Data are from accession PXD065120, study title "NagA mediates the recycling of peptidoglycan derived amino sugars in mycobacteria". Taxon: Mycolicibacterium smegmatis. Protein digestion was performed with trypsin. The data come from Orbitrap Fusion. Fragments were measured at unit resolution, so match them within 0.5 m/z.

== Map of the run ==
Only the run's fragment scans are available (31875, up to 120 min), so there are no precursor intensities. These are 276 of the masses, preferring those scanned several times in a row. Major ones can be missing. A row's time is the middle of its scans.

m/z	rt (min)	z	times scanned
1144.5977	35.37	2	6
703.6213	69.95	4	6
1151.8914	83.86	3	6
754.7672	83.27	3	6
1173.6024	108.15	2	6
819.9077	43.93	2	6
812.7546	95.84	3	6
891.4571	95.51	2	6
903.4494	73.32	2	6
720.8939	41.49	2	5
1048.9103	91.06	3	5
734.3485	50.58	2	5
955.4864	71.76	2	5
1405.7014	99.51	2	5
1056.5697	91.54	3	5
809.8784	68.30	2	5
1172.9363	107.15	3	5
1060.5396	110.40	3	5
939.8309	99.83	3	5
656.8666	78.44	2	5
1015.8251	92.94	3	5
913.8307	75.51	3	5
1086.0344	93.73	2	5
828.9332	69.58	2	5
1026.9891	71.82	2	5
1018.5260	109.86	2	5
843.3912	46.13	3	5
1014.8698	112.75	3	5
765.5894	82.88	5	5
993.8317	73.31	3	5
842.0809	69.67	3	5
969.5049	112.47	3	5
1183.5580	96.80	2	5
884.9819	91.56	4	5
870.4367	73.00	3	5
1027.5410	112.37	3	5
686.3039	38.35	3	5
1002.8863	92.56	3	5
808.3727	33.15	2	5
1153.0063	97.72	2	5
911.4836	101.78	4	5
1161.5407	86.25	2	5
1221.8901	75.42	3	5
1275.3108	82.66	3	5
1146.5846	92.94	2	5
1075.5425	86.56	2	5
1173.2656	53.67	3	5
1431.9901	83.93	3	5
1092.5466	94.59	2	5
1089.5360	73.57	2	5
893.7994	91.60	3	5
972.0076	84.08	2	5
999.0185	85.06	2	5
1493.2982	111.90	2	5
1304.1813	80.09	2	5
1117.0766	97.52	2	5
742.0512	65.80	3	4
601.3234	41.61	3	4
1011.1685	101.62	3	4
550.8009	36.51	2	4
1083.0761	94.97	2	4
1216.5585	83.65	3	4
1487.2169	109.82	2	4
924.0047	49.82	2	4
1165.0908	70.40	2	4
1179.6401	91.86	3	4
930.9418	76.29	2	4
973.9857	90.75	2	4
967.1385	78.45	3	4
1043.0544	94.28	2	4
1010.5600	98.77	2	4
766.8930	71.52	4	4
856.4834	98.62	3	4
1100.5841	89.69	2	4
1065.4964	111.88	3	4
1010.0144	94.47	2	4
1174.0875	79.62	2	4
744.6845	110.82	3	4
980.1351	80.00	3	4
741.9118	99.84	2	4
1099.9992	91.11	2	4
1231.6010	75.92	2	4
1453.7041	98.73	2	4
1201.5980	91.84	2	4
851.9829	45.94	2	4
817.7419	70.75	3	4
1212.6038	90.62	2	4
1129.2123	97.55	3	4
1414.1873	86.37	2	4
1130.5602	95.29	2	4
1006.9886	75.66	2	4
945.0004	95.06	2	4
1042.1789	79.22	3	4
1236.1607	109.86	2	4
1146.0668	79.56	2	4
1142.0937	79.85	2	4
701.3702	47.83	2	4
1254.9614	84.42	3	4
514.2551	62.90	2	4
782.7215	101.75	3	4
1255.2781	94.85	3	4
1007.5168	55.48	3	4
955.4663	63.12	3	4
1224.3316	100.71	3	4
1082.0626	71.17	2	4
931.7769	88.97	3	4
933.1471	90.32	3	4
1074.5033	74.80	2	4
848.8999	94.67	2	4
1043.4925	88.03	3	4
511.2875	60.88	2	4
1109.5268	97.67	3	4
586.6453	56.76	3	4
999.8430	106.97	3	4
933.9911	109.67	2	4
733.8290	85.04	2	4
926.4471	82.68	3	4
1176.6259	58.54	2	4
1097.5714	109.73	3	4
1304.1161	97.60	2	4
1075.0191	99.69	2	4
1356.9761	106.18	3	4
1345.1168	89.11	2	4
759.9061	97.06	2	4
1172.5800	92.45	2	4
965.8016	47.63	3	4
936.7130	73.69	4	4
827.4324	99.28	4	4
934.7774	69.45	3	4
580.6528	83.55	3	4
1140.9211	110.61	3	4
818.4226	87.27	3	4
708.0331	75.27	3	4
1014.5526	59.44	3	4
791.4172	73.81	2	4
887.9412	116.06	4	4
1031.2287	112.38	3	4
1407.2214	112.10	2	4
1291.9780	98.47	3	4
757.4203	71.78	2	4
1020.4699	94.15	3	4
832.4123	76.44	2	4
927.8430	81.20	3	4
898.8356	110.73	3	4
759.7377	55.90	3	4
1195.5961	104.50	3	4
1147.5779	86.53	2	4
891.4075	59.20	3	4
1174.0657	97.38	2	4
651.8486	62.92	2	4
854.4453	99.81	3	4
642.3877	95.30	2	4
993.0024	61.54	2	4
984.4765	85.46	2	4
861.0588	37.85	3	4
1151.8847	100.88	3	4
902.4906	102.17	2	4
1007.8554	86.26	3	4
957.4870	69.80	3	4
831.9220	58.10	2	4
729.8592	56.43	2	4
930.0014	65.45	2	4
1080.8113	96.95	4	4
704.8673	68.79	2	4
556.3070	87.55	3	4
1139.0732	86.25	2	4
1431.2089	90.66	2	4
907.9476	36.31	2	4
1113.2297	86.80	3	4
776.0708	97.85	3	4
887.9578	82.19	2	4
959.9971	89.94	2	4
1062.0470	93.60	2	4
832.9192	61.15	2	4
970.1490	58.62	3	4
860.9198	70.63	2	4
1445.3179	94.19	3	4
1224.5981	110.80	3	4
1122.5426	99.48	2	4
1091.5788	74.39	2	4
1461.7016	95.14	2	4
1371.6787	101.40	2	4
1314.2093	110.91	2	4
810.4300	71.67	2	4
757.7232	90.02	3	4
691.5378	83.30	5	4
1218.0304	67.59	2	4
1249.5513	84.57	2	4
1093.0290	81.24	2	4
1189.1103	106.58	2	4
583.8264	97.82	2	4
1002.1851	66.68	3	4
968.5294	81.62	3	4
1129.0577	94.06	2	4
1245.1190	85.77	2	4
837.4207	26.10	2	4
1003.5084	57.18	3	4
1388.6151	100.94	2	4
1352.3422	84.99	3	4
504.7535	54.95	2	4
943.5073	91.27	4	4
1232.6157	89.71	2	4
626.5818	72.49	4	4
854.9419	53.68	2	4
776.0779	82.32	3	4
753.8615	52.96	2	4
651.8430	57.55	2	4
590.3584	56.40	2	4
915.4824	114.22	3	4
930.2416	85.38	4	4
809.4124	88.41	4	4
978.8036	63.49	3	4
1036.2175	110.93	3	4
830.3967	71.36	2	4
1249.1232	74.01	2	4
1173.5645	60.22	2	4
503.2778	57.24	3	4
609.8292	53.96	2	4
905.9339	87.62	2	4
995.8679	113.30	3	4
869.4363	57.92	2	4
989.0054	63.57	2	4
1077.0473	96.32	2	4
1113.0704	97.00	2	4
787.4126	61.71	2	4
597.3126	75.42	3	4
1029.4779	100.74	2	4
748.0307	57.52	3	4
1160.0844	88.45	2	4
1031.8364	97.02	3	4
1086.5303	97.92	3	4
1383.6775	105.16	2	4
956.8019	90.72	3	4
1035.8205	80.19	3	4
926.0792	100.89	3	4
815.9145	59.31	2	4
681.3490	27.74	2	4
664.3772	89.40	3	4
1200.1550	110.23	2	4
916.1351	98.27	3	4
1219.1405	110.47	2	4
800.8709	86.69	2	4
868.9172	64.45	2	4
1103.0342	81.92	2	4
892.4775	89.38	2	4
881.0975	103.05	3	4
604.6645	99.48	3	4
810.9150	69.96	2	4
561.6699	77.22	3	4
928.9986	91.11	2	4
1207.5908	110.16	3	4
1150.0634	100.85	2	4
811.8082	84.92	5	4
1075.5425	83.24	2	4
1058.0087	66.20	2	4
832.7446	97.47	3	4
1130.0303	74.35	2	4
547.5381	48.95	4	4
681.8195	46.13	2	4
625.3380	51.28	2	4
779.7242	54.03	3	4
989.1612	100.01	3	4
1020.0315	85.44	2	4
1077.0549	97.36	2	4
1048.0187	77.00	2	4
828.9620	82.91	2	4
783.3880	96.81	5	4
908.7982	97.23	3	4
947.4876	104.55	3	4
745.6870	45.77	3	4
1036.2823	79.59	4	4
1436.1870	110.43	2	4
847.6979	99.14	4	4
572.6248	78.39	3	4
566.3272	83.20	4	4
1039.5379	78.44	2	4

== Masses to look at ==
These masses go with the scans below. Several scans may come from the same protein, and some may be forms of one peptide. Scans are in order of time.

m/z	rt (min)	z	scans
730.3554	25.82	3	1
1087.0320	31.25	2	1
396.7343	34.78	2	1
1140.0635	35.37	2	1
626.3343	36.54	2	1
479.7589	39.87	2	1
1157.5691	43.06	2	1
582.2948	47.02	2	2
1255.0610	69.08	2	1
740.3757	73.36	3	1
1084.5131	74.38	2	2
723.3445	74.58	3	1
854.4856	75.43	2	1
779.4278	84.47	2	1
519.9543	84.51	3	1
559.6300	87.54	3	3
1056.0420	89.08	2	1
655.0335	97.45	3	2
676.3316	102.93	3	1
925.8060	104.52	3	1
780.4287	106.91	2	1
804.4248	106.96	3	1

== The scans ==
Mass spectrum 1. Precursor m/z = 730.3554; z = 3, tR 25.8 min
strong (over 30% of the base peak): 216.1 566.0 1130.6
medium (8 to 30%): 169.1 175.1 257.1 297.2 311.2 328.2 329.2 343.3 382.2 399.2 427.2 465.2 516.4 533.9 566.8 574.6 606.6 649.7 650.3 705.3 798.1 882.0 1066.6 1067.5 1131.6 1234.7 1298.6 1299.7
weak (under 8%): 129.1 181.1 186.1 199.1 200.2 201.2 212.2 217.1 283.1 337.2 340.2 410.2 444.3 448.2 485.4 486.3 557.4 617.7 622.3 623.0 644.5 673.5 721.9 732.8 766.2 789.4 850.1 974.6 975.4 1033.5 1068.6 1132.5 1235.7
Likeliest peptide: AGQAVPAPAQPGPTSAASM[Oxidation]GNHR
Posterior probability: 90%
Peaks accounted for:
mz,ion
129.1,b2
175.1,y1
257.1,b3
311.2,b4-NH3
328.2,b4
382.2,y11+++ or b9++
399.2,a5
410.2,b5-NH3
427.2,b5
465.2,y4-H2O
622.3,b14++
649.7,y13++
798.1,y16++
882.0,y18++
1298.6,y13
1299.7,y13 iso1

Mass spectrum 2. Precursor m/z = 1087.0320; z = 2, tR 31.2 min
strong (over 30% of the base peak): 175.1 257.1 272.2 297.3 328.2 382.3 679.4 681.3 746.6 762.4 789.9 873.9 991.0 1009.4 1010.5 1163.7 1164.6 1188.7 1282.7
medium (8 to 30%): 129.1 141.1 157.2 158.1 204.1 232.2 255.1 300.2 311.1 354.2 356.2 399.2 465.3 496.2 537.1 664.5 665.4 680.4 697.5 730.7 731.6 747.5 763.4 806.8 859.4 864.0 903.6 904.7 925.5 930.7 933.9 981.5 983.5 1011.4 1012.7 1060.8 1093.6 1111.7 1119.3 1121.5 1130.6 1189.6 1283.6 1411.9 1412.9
Against scan 1, this peptide measures about 15.99 Da lighter. Recurring here: that scan's b2, b3, b4 and y1. Moved by the same mass, divided by the ion's charge: that scan's y13 to 1282.7, y16++ to 789.9, y18++ to 873.9.
Likeliest peptide: AGQAVPAPAQPGPTSAASMGNHR
Posterior probability: 90%
Peaks accounted for:
mz,ion
129.1,b2
157.2,y1-H2O
158.1,y1-NH3
175.1,y1
257.1,b3
300.2,a4
311.1,b4-NH3
328.2,b4
399.2,a5
465.3,y4-H2O
496.2,a6
664.5,a8
789.9,y16++
873.9,y18++
930.7,y9
1282.7,y13
1283.6,y13 iso1

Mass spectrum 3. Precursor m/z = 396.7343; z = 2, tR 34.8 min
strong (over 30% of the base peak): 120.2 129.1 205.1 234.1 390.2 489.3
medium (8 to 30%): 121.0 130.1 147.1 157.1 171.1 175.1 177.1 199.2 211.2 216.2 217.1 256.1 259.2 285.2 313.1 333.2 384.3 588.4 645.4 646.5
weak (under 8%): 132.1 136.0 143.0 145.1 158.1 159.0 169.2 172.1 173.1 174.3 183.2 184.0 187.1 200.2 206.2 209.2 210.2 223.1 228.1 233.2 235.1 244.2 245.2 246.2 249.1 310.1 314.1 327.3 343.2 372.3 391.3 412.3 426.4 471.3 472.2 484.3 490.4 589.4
Likeliest peptide: FGVVGVSK
Posterior probability: 99%
Peaks accounted for:
mz,ion
129.1,y1-H2O
147.1,y1
177.1,a2
187.1,b2-H2O
205.1,b2
216.2,y2-H2O
234.1,y2
333.2,y3
372.3,y4-H2O
390.2,y4
391.3,y4 iso1
471.3,y5-H2O
489.3,y5
490.4,y5 iso1
588.4,y6
645.4,y7
646.5,y7 iso1

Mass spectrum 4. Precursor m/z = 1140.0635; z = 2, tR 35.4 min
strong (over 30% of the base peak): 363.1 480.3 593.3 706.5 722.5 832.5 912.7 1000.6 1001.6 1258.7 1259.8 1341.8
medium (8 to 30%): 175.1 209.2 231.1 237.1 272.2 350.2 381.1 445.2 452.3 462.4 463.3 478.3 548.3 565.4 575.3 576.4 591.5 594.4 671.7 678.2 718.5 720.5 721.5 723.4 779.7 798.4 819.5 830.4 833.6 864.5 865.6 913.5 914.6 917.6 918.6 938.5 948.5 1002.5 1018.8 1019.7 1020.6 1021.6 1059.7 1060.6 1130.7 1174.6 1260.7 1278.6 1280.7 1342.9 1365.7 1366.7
Likeliest peptide: DKHVIIIGGGDTGADC[Carbamidomethyl]LGTSHR
Posterior probability: 90%
Peaks accounted for:
mz,ion
175.1,y1
363.1,b3-H2O
381.1,b3
452.3,a4
462.4,b4-H2O
463.3,b4-NH3
480.3,b4
565.4,a5
575.3,b5-H2O
593.3,b5
594.4,b5 iso1
706.5,b6
819.5,b7
830.4,y7
1018.8,y20++
1174.6,y11

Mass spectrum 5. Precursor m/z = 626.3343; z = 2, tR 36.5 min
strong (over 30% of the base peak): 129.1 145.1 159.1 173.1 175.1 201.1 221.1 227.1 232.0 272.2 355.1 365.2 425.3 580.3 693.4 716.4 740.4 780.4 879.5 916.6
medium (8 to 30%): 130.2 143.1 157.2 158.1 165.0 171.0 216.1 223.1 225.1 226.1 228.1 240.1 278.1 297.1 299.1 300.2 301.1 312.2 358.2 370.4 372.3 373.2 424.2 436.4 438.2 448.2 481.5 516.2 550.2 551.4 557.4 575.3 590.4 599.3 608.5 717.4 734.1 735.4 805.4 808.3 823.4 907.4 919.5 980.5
Likeliest peptide: TAVTVSLGSAM[Oxidation]AK
Posterior probability: 99%
Peaks accounted for:
mz,ion
129.1,y1-H2O
145.1,a2
173.1,b2
272.2,b3
365.2,y3
373.2,b4
580.3,y6
693.4,y7
780.4,y8
879.5,y9
980.5,y10

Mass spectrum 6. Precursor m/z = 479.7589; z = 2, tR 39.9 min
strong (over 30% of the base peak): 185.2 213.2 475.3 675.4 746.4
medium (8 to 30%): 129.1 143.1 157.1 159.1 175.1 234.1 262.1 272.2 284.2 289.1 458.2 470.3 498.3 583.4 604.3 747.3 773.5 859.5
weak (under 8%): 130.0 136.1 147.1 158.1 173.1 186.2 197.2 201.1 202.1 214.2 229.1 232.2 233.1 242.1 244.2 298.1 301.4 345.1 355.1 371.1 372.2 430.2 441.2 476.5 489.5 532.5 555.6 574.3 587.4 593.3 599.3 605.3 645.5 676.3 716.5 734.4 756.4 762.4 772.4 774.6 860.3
Likeliest peptide: VLAAEWGGR
Posterior probability: 99%
Peaks accounted for:
mz,ion
157.1,y1-H2O
159.1,imm W
175.1,y1
185.2,a2
213.2,b2
232.2,y2
272.2,y3-NH3
284.2,b3
289.1,y3
430.2,y8++
458.2,y4-NH3
475.3,y4
587.4,y5-NH3
604.3,y5
605.3,y5 iso1
675.4,y6
676.3,y6 iso1
746.4,y7
747.3,y7 iso1
756.4,a8
859.5,y8
860.3,y8 iso1

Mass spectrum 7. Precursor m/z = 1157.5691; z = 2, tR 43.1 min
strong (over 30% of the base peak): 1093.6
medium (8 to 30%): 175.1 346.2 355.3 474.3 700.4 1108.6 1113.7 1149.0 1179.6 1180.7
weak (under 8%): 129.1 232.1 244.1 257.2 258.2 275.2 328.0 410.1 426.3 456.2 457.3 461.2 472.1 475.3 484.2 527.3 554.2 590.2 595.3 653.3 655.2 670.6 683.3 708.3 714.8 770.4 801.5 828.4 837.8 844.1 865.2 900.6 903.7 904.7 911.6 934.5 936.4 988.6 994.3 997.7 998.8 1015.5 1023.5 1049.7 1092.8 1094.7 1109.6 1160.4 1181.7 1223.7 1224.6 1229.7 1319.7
Likeliest peptide: RPTEPGAFGTVGEDVTPEQAQK
Posterior probability: 90%
Peaks accounted for:
mz,ion
257.2,y2-H2O
258.2,y2-NH3
275.2,y2
346.2,y3
355.3,b3
474.3,y4
475.3,y4 iso1
484.2,b4
683.3,y6-NH3
700.4,y6
801.5,y7
828.4,a8
900.6,y8
1015.5,y9
1113.7,b11

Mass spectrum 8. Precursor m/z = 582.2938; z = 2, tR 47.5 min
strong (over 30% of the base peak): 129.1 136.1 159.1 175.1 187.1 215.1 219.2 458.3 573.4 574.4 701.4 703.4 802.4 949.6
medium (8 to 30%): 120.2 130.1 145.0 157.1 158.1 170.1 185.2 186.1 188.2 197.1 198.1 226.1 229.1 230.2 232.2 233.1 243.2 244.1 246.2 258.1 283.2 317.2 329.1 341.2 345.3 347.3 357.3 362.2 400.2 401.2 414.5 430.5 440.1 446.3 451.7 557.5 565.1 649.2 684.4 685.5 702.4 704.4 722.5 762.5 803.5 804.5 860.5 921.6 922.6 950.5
Likeliest peptide: QNGYQDLLGR
Posterior probability: 99%
Peaks accounted for:
mz,ion
136.1,imm Y
175.1,y1
215.1,a2
226.1,b2-NH3
232.2,y2
243.2,b2
283.2,b3-NH3
345.3,y3
446.3,b4-NH3
458.3,y4
684.4,y6-NH3
701.4,y6
702.4,y6 iso1
921.6,y8
922.6,y8 iso1

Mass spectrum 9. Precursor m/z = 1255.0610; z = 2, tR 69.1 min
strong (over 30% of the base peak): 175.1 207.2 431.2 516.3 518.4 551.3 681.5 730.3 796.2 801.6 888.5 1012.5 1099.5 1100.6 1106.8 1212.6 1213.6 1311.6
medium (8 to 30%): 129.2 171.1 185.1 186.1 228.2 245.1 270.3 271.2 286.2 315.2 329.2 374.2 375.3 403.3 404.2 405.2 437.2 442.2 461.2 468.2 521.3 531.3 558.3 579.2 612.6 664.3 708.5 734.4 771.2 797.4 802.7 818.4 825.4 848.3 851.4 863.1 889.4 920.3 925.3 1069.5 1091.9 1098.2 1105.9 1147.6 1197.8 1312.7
Likeliest peptide: AYTSMNSSNLEVLSSEDYSGAQR
Posterior probability: 99%
Peaks accounted for:
mz,ion
175.1,y1
207.2,a2
286.2,y2-NH3
374.2,y3
431.2,y4
518.4,y5
664.3,y6-NH3
681.5,y6
796.2,y7
797.4,y7 iso1
825.4,b8-NH3
925.3,y8
1012.5,y9
1069.5,b10
1099.5,y10
1100.6,y10 iso1
1212.6,y11
1213.6,y11 iso1
1311.6,y12
1312.7,y12 iso1

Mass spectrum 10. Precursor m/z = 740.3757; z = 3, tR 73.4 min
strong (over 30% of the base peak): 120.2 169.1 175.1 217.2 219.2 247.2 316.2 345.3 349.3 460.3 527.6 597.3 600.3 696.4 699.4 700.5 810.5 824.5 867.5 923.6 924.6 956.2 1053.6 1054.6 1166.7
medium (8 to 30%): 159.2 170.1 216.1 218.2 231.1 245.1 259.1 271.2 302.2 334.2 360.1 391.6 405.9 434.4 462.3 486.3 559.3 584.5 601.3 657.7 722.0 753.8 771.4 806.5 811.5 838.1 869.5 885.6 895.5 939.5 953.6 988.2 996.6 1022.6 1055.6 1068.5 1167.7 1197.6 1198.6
Likeliest peptide: VFSVNTEEFIGENGHVTALR
Posterior probability: 99%
Peaks accounted for:
mz,ion
120.2,imm F
175.1,y1
219.2,a2
247.2,b2
316.2,b3-H2O
334.2,b3
434.4,y8++
460.3,y4
527.6,y10++
559.3,y5
657.7,y12++
696.4,y6
722.0,y13++
867.5,y8
996.6,y9
1053.6,y10 or b9
1166.7,y11 or b10

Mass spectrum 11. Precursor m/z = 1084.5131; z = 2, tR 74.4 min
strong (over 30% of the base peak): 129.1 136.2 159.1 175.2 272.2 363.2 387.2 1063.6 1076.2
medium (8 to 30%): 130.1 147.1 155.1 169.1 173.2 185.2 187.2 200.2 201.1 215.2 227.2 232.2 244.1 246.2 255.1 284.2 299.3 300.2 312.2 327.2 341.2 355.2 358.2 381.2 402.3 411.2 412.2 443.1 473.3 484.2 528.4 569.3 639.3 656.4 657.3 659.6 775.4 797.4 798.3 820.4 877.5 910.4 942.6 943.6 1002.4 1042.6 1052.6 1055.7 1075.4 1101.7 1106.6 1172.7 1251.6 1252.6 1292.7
Likeliest peptide: RDDNFQTSVPGVFVAGDMGR
Posterior probability: 90%
Peaks accounted for:
mz,ion
129.1,a1
175.2,y1
232.2,y2
244.1,a2
255.1,b2-NH3
272.2,b2
363.2,y3
387.2,b3
473.3,a4
484.2,b4-NH3
877.5,b7
1063.6,b9
1075.4,parent-H2O++

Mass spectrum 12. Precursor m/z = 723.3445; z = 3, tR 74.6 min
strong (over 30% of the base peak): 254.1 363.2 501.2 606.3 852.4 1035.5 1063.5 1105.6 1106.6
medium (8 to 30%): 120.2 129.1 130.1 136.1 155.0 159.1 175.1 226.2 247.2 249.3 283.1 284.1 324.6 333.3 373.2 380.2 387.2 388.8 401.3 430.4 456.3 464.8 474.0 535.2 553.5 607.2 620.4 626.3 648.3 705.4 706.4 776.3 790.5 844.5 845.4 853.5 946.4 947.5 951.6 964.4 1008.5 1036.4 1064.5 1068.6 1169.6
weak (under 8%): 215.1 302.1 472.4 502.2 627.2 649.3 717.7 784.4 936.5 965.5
Same neutral mass as scan 11, at another charge and at about the same time. Shared peaks include that scan's b3, b9, y1 and y3.
Likeliest peptide: RDDNFQTSVPGVFVAGDMGR
Posterior probability: 99%
Peaks accounted for:
mz,ion
120.2,imm F
129.1,a1
175.1,y1
215.1,y2-NH3
254.1,b2-H2O
324.6,b5++
363.2,y3
387.2,b3
388.8,b6++
501.2,b4
502.2,b4 iso1
535.2,y5
553.5,y11++
606.3,y6
607.2,y6 iso1
648.3,b5
649.3,b5 iso1
705.4,y7
706.4,y7 iso1
717.7,parent-H2O+++
776.3,b6
852.4,y8
853.5,y8 iso1
936.5,a8
946.4,b8-H2O
947.5,b8-H2O iso1
951.6,y9
964.4,b8
965.5,b8 iso1
1008.5,y10
1035.5,a9
1063.5,b9
1064.5,b9 iso1
1105.6,y11
1106.6,y11 iso1

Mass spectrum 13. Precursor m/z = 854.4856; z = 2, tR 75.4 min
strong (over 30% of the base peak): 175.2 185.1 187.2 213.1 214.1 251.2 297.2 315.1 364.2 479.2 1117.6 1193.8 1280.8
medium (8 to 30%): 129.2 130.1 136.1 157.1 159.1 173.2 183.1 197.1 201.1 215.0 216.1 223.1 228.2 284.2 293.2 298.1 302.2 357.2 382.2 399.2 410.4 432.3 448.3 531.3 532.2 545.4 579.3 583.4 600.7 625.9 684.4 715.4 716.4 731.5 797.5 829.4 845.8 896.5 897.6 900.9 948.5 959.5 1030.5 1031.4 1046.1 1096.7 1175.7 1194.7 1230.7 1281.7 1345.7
Likeliest peptide: VNTISPTVVLTELGHK
Posterior probability: 99%
Peaks accounted for:
mz,ion
129.2,y1-H2O
197.1,b2-NH3
214.1,b2
284.2,y2
297.2,b3-H2O
315.1,b3
583.4,y5
684.4,y6
797.5,y7
896.5,y8
1096.7,y10
1175.7,y11-H2O
1193.8,y11
1194.7,y11 iso1
1280.8,y12
1281.7,y12 iso1

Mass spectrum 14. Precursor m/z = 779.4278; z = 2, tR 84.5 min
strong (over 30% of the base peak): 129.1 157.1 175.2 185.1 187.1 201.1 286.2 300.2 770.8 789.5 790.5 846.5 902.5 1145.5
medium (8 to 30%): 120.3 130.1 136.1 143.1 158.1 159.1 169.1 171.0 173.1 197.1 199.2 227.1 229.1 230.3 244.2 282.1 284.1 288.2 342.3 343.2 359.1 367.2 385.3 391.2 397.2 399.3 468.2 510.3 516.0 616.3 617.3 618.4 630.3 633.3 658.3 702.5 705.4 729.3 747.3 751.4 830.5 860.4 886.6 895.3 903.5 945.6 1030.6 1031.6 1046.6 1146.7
Likeliest peptide: EGLLDKLGVELTDR
Posterior probability: 99%
Peaks accounted for:
mz,ion
157.1,y1-H2O
159.1,a2
169.1,b2-H2O
175.2,y1
187.1,b2
282.1,b3-H2O
300.2,b3
385.3,a4
391.2,y3
510.3,b5-H2O
516.0,y9++
616.3,y5-NH3
633.3,y5
751.4,b7-H2O
770.8,parent-H2O++
789.5,y7
790.5,y7 iso1
902.5,y8
903.5,y8 iso1
1030.6,y9
1031.6,y9 iso1
1145.5,y10
1146.7,y10 iso1

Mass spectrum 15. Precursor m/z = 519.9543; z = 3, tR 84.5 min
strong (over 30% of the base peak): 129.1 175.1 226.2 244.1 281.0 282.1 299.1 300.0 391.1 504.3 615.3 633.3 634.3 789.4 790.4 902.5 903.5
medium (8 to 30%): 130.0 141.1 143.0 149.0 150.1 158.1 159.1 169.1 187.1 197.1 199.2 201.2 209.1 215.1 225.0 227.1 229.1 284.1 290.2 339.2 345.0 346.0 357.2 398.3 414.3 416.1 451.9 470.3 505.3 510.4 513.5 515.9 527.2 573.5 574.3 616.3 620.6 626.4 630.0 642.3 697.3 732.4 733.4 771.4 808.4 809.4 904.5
Same neutral mass as scan 14, in a different charge state and at about the same time. The peaks in common include scan 14's b2, b3, y1, y3, y5, y7, y8 and y9++.
Likeliest peptide: EGLLDKLGVELTDR
Posterior probability: 99%
Peaks accounted for:
mz,ion
158.1,y1-NH3
159.1,a2
169.1,b2-H2O
175.1,y1
187.1,b2
290.2,y2
300.0,b3
391.1,y3
451.9,y8++
504.3,y4
505.3,y4 iso1
515.9,y9++
573.5,y10++
630.0,y11++
633.3,y5
634.3,y5 iso1
732.4,y6
789.4,y7
790.4,y7 iso1
902.5,y8
903.5,y8 iso1

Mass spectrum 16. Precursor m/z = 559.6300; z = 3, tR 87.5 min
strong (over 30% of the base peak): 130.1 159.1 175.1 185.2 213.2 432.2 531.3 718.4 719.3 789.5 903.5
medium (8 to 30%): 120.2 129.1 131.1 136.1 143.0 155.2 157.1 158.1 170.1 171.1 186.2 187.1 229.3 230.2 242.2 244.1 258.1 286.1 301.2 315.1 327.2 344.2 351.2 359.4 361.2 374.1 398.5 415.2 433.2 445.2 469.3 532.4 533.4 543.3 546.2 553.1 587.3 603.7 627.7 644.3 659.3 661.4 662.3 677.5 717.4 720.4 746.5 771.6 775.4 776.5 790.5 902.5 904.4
Likeliest peptide: LNYDAVVLAGGATAWR
Posterior probability: 99%
Peaks accounted for:
mz,ion
136.1,imm Y
157.1,y1-H2O
158.1,y1-NH3
159.1,imm W
175.1,y1
344.2,y2-NH3
361.2,y2
415.2,y3-NH3
432.2,y3
533.4,y4
587.3,y5-NH3
644.3,y6-NH3 or y13++
659.3,b6-NH3 or b14++
661.4,y6
718.4,y7
719.3,y7 iso1
775.4,b7
789.5,y8
790.5,y8 iso1
902.5,y9

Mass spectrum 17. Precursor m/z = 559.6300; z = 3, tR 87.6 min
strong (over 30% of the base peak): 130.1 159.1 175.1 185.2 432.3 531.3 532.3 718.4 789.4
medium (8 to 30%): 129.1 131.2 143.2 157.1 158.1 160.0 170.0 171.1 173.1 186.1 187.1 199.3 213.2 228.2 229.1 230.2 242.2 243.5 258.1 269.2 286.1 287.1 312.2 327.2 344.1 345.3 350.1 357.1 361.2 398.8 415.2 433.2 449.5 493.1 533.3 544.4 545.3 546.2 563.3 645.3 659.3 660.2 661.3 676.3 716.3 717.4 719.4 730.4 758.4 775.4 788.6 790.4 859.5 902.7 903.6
Same precursor as scan 16 and at about the same time. The peaks in common include scan 16's b7, y1, y2, y3, y4, y6, y7 and y8.
Likeliest peptide: LNYDAVVLAGGATAWR
Posterior probability: 99%
Peaks accounted for:
mz,ion
157.1,y1-H2O
158.1,y1-NH3
159.1,imm W
175.1,y1
228.2,b2
361.2,y2
415.2,y3-NH3
432.3,y3
433.2,y3 iso1
533.3,y4
659.3,b6-NH3 or b14++
661.3,y6
676.3,b6
718.4,y7
719.4,y7 iso1
758.4,b7-NH3
775.4,b7
789.4,y8
790.4,y8 iso1

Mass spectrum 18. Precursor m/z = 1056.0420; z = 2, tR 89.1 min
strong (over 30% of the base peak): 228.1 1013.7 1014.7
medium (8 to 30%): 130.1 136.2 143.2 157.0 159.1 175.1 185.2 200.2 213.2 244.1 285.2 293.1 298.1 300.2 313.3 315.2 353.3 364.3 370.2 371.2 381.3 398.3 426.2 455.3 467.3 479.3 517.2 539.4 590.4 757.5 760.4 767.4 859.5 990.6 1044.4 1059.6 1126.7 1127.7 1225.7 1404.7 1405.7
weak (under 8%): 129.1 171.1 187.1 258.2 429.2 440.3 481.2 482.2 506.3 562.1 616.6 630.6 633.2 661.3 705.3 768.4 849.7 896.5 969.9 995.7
Likeliest peptide: INLGLSPDEIYELDLHNR
Posterior probability: 99%
Peaks accounted for:
mz,ion
136.2,imm Y
175.1,y1
200.2,a2
228.1,b2
313.3,a3
370.2,a4
381.3,b4-NH3
398.3,b4
426.2,y3
539.4,y4
757.5,y12++
767.4,y6
768.4,y6 iso1
896.5,y7
990.6,y17-H2O++
1059.6,y8

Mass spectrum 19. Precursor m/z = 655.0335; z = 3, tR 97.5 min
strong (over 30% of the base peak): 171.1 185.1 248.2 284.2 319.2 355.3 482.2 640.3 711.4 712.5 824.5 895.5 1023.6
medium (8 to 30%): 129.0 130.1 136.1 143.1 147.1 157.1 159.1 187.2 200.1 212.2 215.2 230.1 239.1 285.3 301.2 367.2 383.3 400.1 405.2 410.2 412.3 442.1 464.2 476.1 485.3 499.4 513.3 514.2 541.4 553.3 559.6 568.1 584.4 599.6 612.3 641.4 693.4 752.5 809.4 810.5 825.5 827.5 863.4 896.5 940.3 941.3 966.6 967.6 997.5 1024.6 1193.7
Likeliest peptide: VALVTGAASGIGAAIASAYATK
Posterior probability: 99%
Peaks accounted for:
mz,ion
136.1,imm Y
143.1,a2
147.1,y1
171.1,b2
230.1,y2-H2O
248.2,y2
284.2,b3
301.2,y3-H2O
319.2,y3
355.3,a4
383.3,b4
482.2,y4
499.4,b12++
513.3,a6
541.4,b6
553.3,y5
584.4,a7
612.3,b7
640.3,y6
641.4,y6 iso1
693.4,y7-H2O
711.4,y7
712.5,y7 iso1
752.5,b9-H2O
809.4,b10-H2O
824.5,y8
825.5,y8 iso1
827.5,b10
895.5,y9
896.5,y9 iso1
966.6,y10
997.5,b12
1023.6,y11
1024.6,y11 iso1
1193.7,y13

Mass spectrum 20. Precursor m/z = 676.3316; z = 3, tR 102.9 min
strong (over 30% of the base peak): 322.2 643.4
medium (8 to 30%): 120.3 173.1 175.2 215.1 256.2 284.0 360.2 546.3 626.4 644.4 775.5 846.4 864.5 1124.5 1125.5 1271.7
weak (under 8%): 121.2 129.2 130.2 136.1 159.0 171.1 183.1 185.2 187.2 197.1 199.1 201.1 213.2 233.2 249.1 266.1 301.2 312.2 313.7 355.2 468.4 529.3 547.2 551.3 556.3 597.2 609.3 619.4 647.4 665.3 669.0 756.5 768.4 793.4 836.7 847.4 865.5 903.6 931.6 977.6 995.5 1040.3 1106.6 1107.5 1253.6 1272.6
Likeliest peptide: ELDGIHQAMEFLPWANR
Posterior probability: 99%
Peaks accounted for:
mz,ion
120.3,imm F
175.2,y1
215.1,a2
322.2,y5++
360.2,y3
529.3,y4-NH3
546.3,y4
547.2,y4 iso1
626.4,y5-NH3
643.4,y5
644.4,y5 iso1
647.4,b6-H2O
665.3,b6
756.5,y6
775.5,b7-H2O
793.4,b7
846.4,b8-H2O
847.4,b8-H2O iso1
864.5,b8
865.5,b8 iso1
903.6,y7
977.6,b9-H2O
995.5,b9
1106.6,b10-H2O
1124.5,b10
1125.5,b10 iso1
1253.6,b11-H2O
1271.7,b11
1272.6,b11 iso1

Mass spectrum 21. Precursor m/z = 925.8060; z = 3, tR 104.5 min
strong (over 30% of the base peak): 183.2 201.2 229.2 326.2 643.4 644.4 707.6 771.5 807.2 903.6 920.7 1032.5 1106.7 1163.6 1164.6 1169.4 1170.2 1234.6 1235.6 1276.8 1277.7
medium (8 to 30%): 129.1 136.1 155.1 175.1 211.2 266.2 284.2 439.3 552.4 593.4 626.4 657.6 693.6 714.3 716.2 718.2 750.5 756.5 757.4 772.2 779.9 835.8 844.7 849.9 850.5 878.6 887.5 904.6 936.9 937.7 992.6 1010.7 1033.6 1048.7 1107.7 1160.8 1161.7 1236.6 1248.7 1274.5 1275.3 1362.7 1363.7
Relative to scan 20, the neutral mass is about 748.42 Da heavier. Shared peaks include that scan's y1, y5, y6 and y7.
Likeliest peptide: DLPIPGRELDGIHQAMEFLPWANR
Posterior probability: 99%
Peaks accounted for:
mz,ion
175.1,y1
201.2,a2
211.2,b2-H2O
229.2,b2
326.2,b3
439.3,b4
593.4,b6
626.4,y5-NH3
643.4,y5
644.4,y5 iso1
707.6,b13++
750.5,y12++
756.5,y6
771.5,b14++
779.9,y20+++
807.2,y13++ or b15++
835.8,y14++
849.9,y22+++
850.5,a8
878.6,b8
903.6,y7
904.6,y7 iso1
936.9,b17++
1010.7,b18++
1032.5,y8
1033.6,y8 iso1
1106.7,b10
1107.7,b10 iso1
1163.6,y9 or b11
1169.4,y20++
1234.6,y10
1235.6,y10 iso1
1274.5,y22++
1276.8,b12
1277.7,b12 iso1
1362.7,y11
1363.7,y11 iso1

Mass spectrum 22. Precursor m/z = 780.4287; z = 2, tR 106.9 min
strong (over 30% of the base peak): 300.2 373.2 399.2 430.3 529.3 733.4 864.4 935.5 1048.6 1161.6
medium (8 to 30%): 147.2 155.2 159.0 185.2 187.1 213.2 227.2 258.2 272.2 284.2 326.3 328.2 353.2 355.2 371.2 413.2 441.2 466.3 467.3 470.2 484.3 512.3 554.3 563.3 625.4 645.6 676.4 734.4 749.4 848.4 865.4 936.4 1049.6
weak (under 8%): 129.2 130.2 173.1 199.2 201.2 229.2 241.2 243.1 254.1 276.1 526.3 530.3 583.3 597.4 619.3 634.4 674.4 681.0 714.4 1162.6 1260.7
Likeliest peptide: ADLVLLAMGFVGPEK
Posterior probability: 99%
Peaks accounted for:
mz,ion
129.2,y1-H2O
147.2,y1
159.0,a2
187.1,b2
258.2,y2-H2O
272.2,a3
276.1,y2
300.2,b3
355.2,y3-H2O
371.2,a4
373.2,y3
399.2,b4
413.2,y4-NH3
430.3,y4
484.3,a5
512.3,b5
529.3,y5
530.3,y5 iso1
597.4,a6
625.4,b6
676.4,y6
733.4,y7
734.4,y7 iso1
864.4,y8
865.4,y8 iso1
935.5,y9
936.4,y9 iso1
1048.6,y10
1049.6,y10 iso1
1161.6,y11
1162.6,y11 iso1
1260.7,y12

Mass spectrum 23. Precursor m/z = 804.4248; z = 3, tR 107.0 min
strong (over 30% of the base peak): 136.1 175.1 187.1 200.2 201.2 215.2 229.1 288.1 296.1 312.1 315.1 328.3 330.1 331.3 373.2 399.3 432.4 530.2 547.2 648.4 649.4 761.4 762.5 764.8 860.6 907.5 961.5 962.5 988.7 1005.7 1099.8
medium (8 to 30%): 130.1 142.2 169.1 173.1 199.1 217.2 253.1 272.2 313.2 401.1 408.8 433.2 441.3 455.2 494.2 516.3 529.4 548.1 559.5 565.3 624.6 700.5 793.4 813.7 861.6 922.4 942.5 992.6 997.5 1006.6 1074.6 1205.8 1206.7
Likeliest peptide: LTDAQLGALHDAMITVLTDAVSR
Posterior probability: 99%
Peaks accounted for:
mz,ion
175.1,y1
187.1,a2
215.2,b2
330.1,b3
401.1,b4
432.4,y4
433.2,y4 iso1
529.4,b5 or y5-H2O
547.2,y5
559.5,b11-H2O++
648.4,y6
649.4,y6 iso1
761.4,y7
762.5,y7 iso1
764.8,y14++
860.6,y8
861.6,y8 iso1
961.5,y9
962.5,y9 iso1
992.6,a10
1074.6,y10
1205.8,y11
1206.7,b12

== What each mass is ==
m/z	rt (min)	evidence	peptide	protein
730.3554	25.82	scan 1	AGQAVPAPAQPGPTSAASM[Oxidation]GNHR	CobQ/CobB/MinD/ParA nucleotide binding domain-containing protein (A0QNJ7)
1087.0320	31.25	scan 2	AGQAVPAPAQPGPTSAASMGNHR	CobQ/CobB/MinD/ParA nucleotide binding domain-containing protein (A0QNJ7)
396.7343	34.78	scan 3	FGVVGVSK	dthD
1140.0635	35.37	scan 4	DKHVIIIGGGDTGADC[Carbamidomethyl]LGTSHR	Glutamate synthase, small subunit (A0R683)
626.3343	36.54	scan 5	TAVTVSLGSAM[Oxidation]AK	CobQ/CobB/MinD/ParA nucleotide binding domain-containing protein (A0QNJ7)
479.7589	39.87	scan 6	VLAAEWGGR	dthD
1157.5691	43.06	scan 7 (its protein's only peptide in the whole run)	RPTEPGAFGTVGEDVTPEQAQK	Translation initiation inhibitor (A0QV56) (rests on one peptide)
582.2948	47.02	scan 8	QNGYQDLLGR	CobQ/CobB/MinD/ParA nucleotide binding domain-containing protein (A0QNJ7)
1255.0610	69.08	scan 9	AYTSMNSSNLEVLSSEDYSGAQR	CobQ/CobB/MinD/ParA nucleotide binding domain-containing protein (A0QNJ7)
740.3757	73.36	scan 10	VFSVNTEEFIGENGHVTALR	Glutamate synthase, small subunit (A0R683)
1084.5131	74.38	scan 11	RDDNFQTSVPGVFVAGDMGR	Glutamate synthase, small subunit (A0R683)
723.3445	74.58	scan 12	RDDNFQTSVPGVFVAGDMGR	Glutamate synthase, small subunit (A0R683)
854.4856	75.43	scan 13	VNTISPTVVLTELGHK	dthD
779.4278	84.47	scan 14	EGLLDKLGVELTDR	Glutamate synthase, small subunit (A0R683)
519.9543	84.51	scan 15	EGLLDKLGVELTDR	Glutamate synthase, small subunit (A0R683)
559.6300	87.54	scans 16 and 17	LNYDAVVLAGGATAWR	Glutamate synthase, small subunit (A0R683)
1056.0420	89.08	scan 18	INLGLSPDEIYELDLHNR	CobQ/CobB/MinD/ParA nucleotide binding domain-containing protein (A0QNJ7)
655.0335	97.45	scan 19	VALVTGAASGIGAAIASAYATK	dthD
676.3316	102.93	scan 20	ELDGIHQAMEFLPWANR	Glutamate synthase, small subunit (A0R683)
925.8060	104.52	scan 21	DLPIPGRELDGIHQAMEFLPWANR	Glutamate synthase, small subunit (A0R683)
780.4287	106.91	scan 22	ADLVLLAMGFVGPEK	Glutamate synthase, small subunit (A0R683)
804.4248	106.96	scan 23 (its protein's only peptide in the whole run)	LTDAQLGALHDAMITVLTDAVSR	DNA glycosylase (I7FSK9) (rests on one peptide)

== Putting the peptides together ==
- Scans 1, 2, 5, 8, 9 and 18: 5 peptides of CobQ/CobB/MinD/ParA nucleotide binding domain-containing protein (MSMEG_0067, A0QNJ7). These scans cover residues 145-167, 199-216, 239-251, 298-320 and 387-396 of its 474 residues.
- Scans 3, 6, 13 and 19: 4 peptides of D-threitol dehydrogenase (dthD, A0QYC2). These scans cover residues 19-40, 171-187 and 191-206 of its 260 residues.
- Scans 4, 10, 11, 12, 14, 15, 16, 17, 20, 21 and 22: 8 peptides of Glutamate synthase, small subunit (MSMEG_6458, A0R683). These scans cover residues 228-267, 287-308, 353-372, 395-423 and 428-447 of its 488 residues.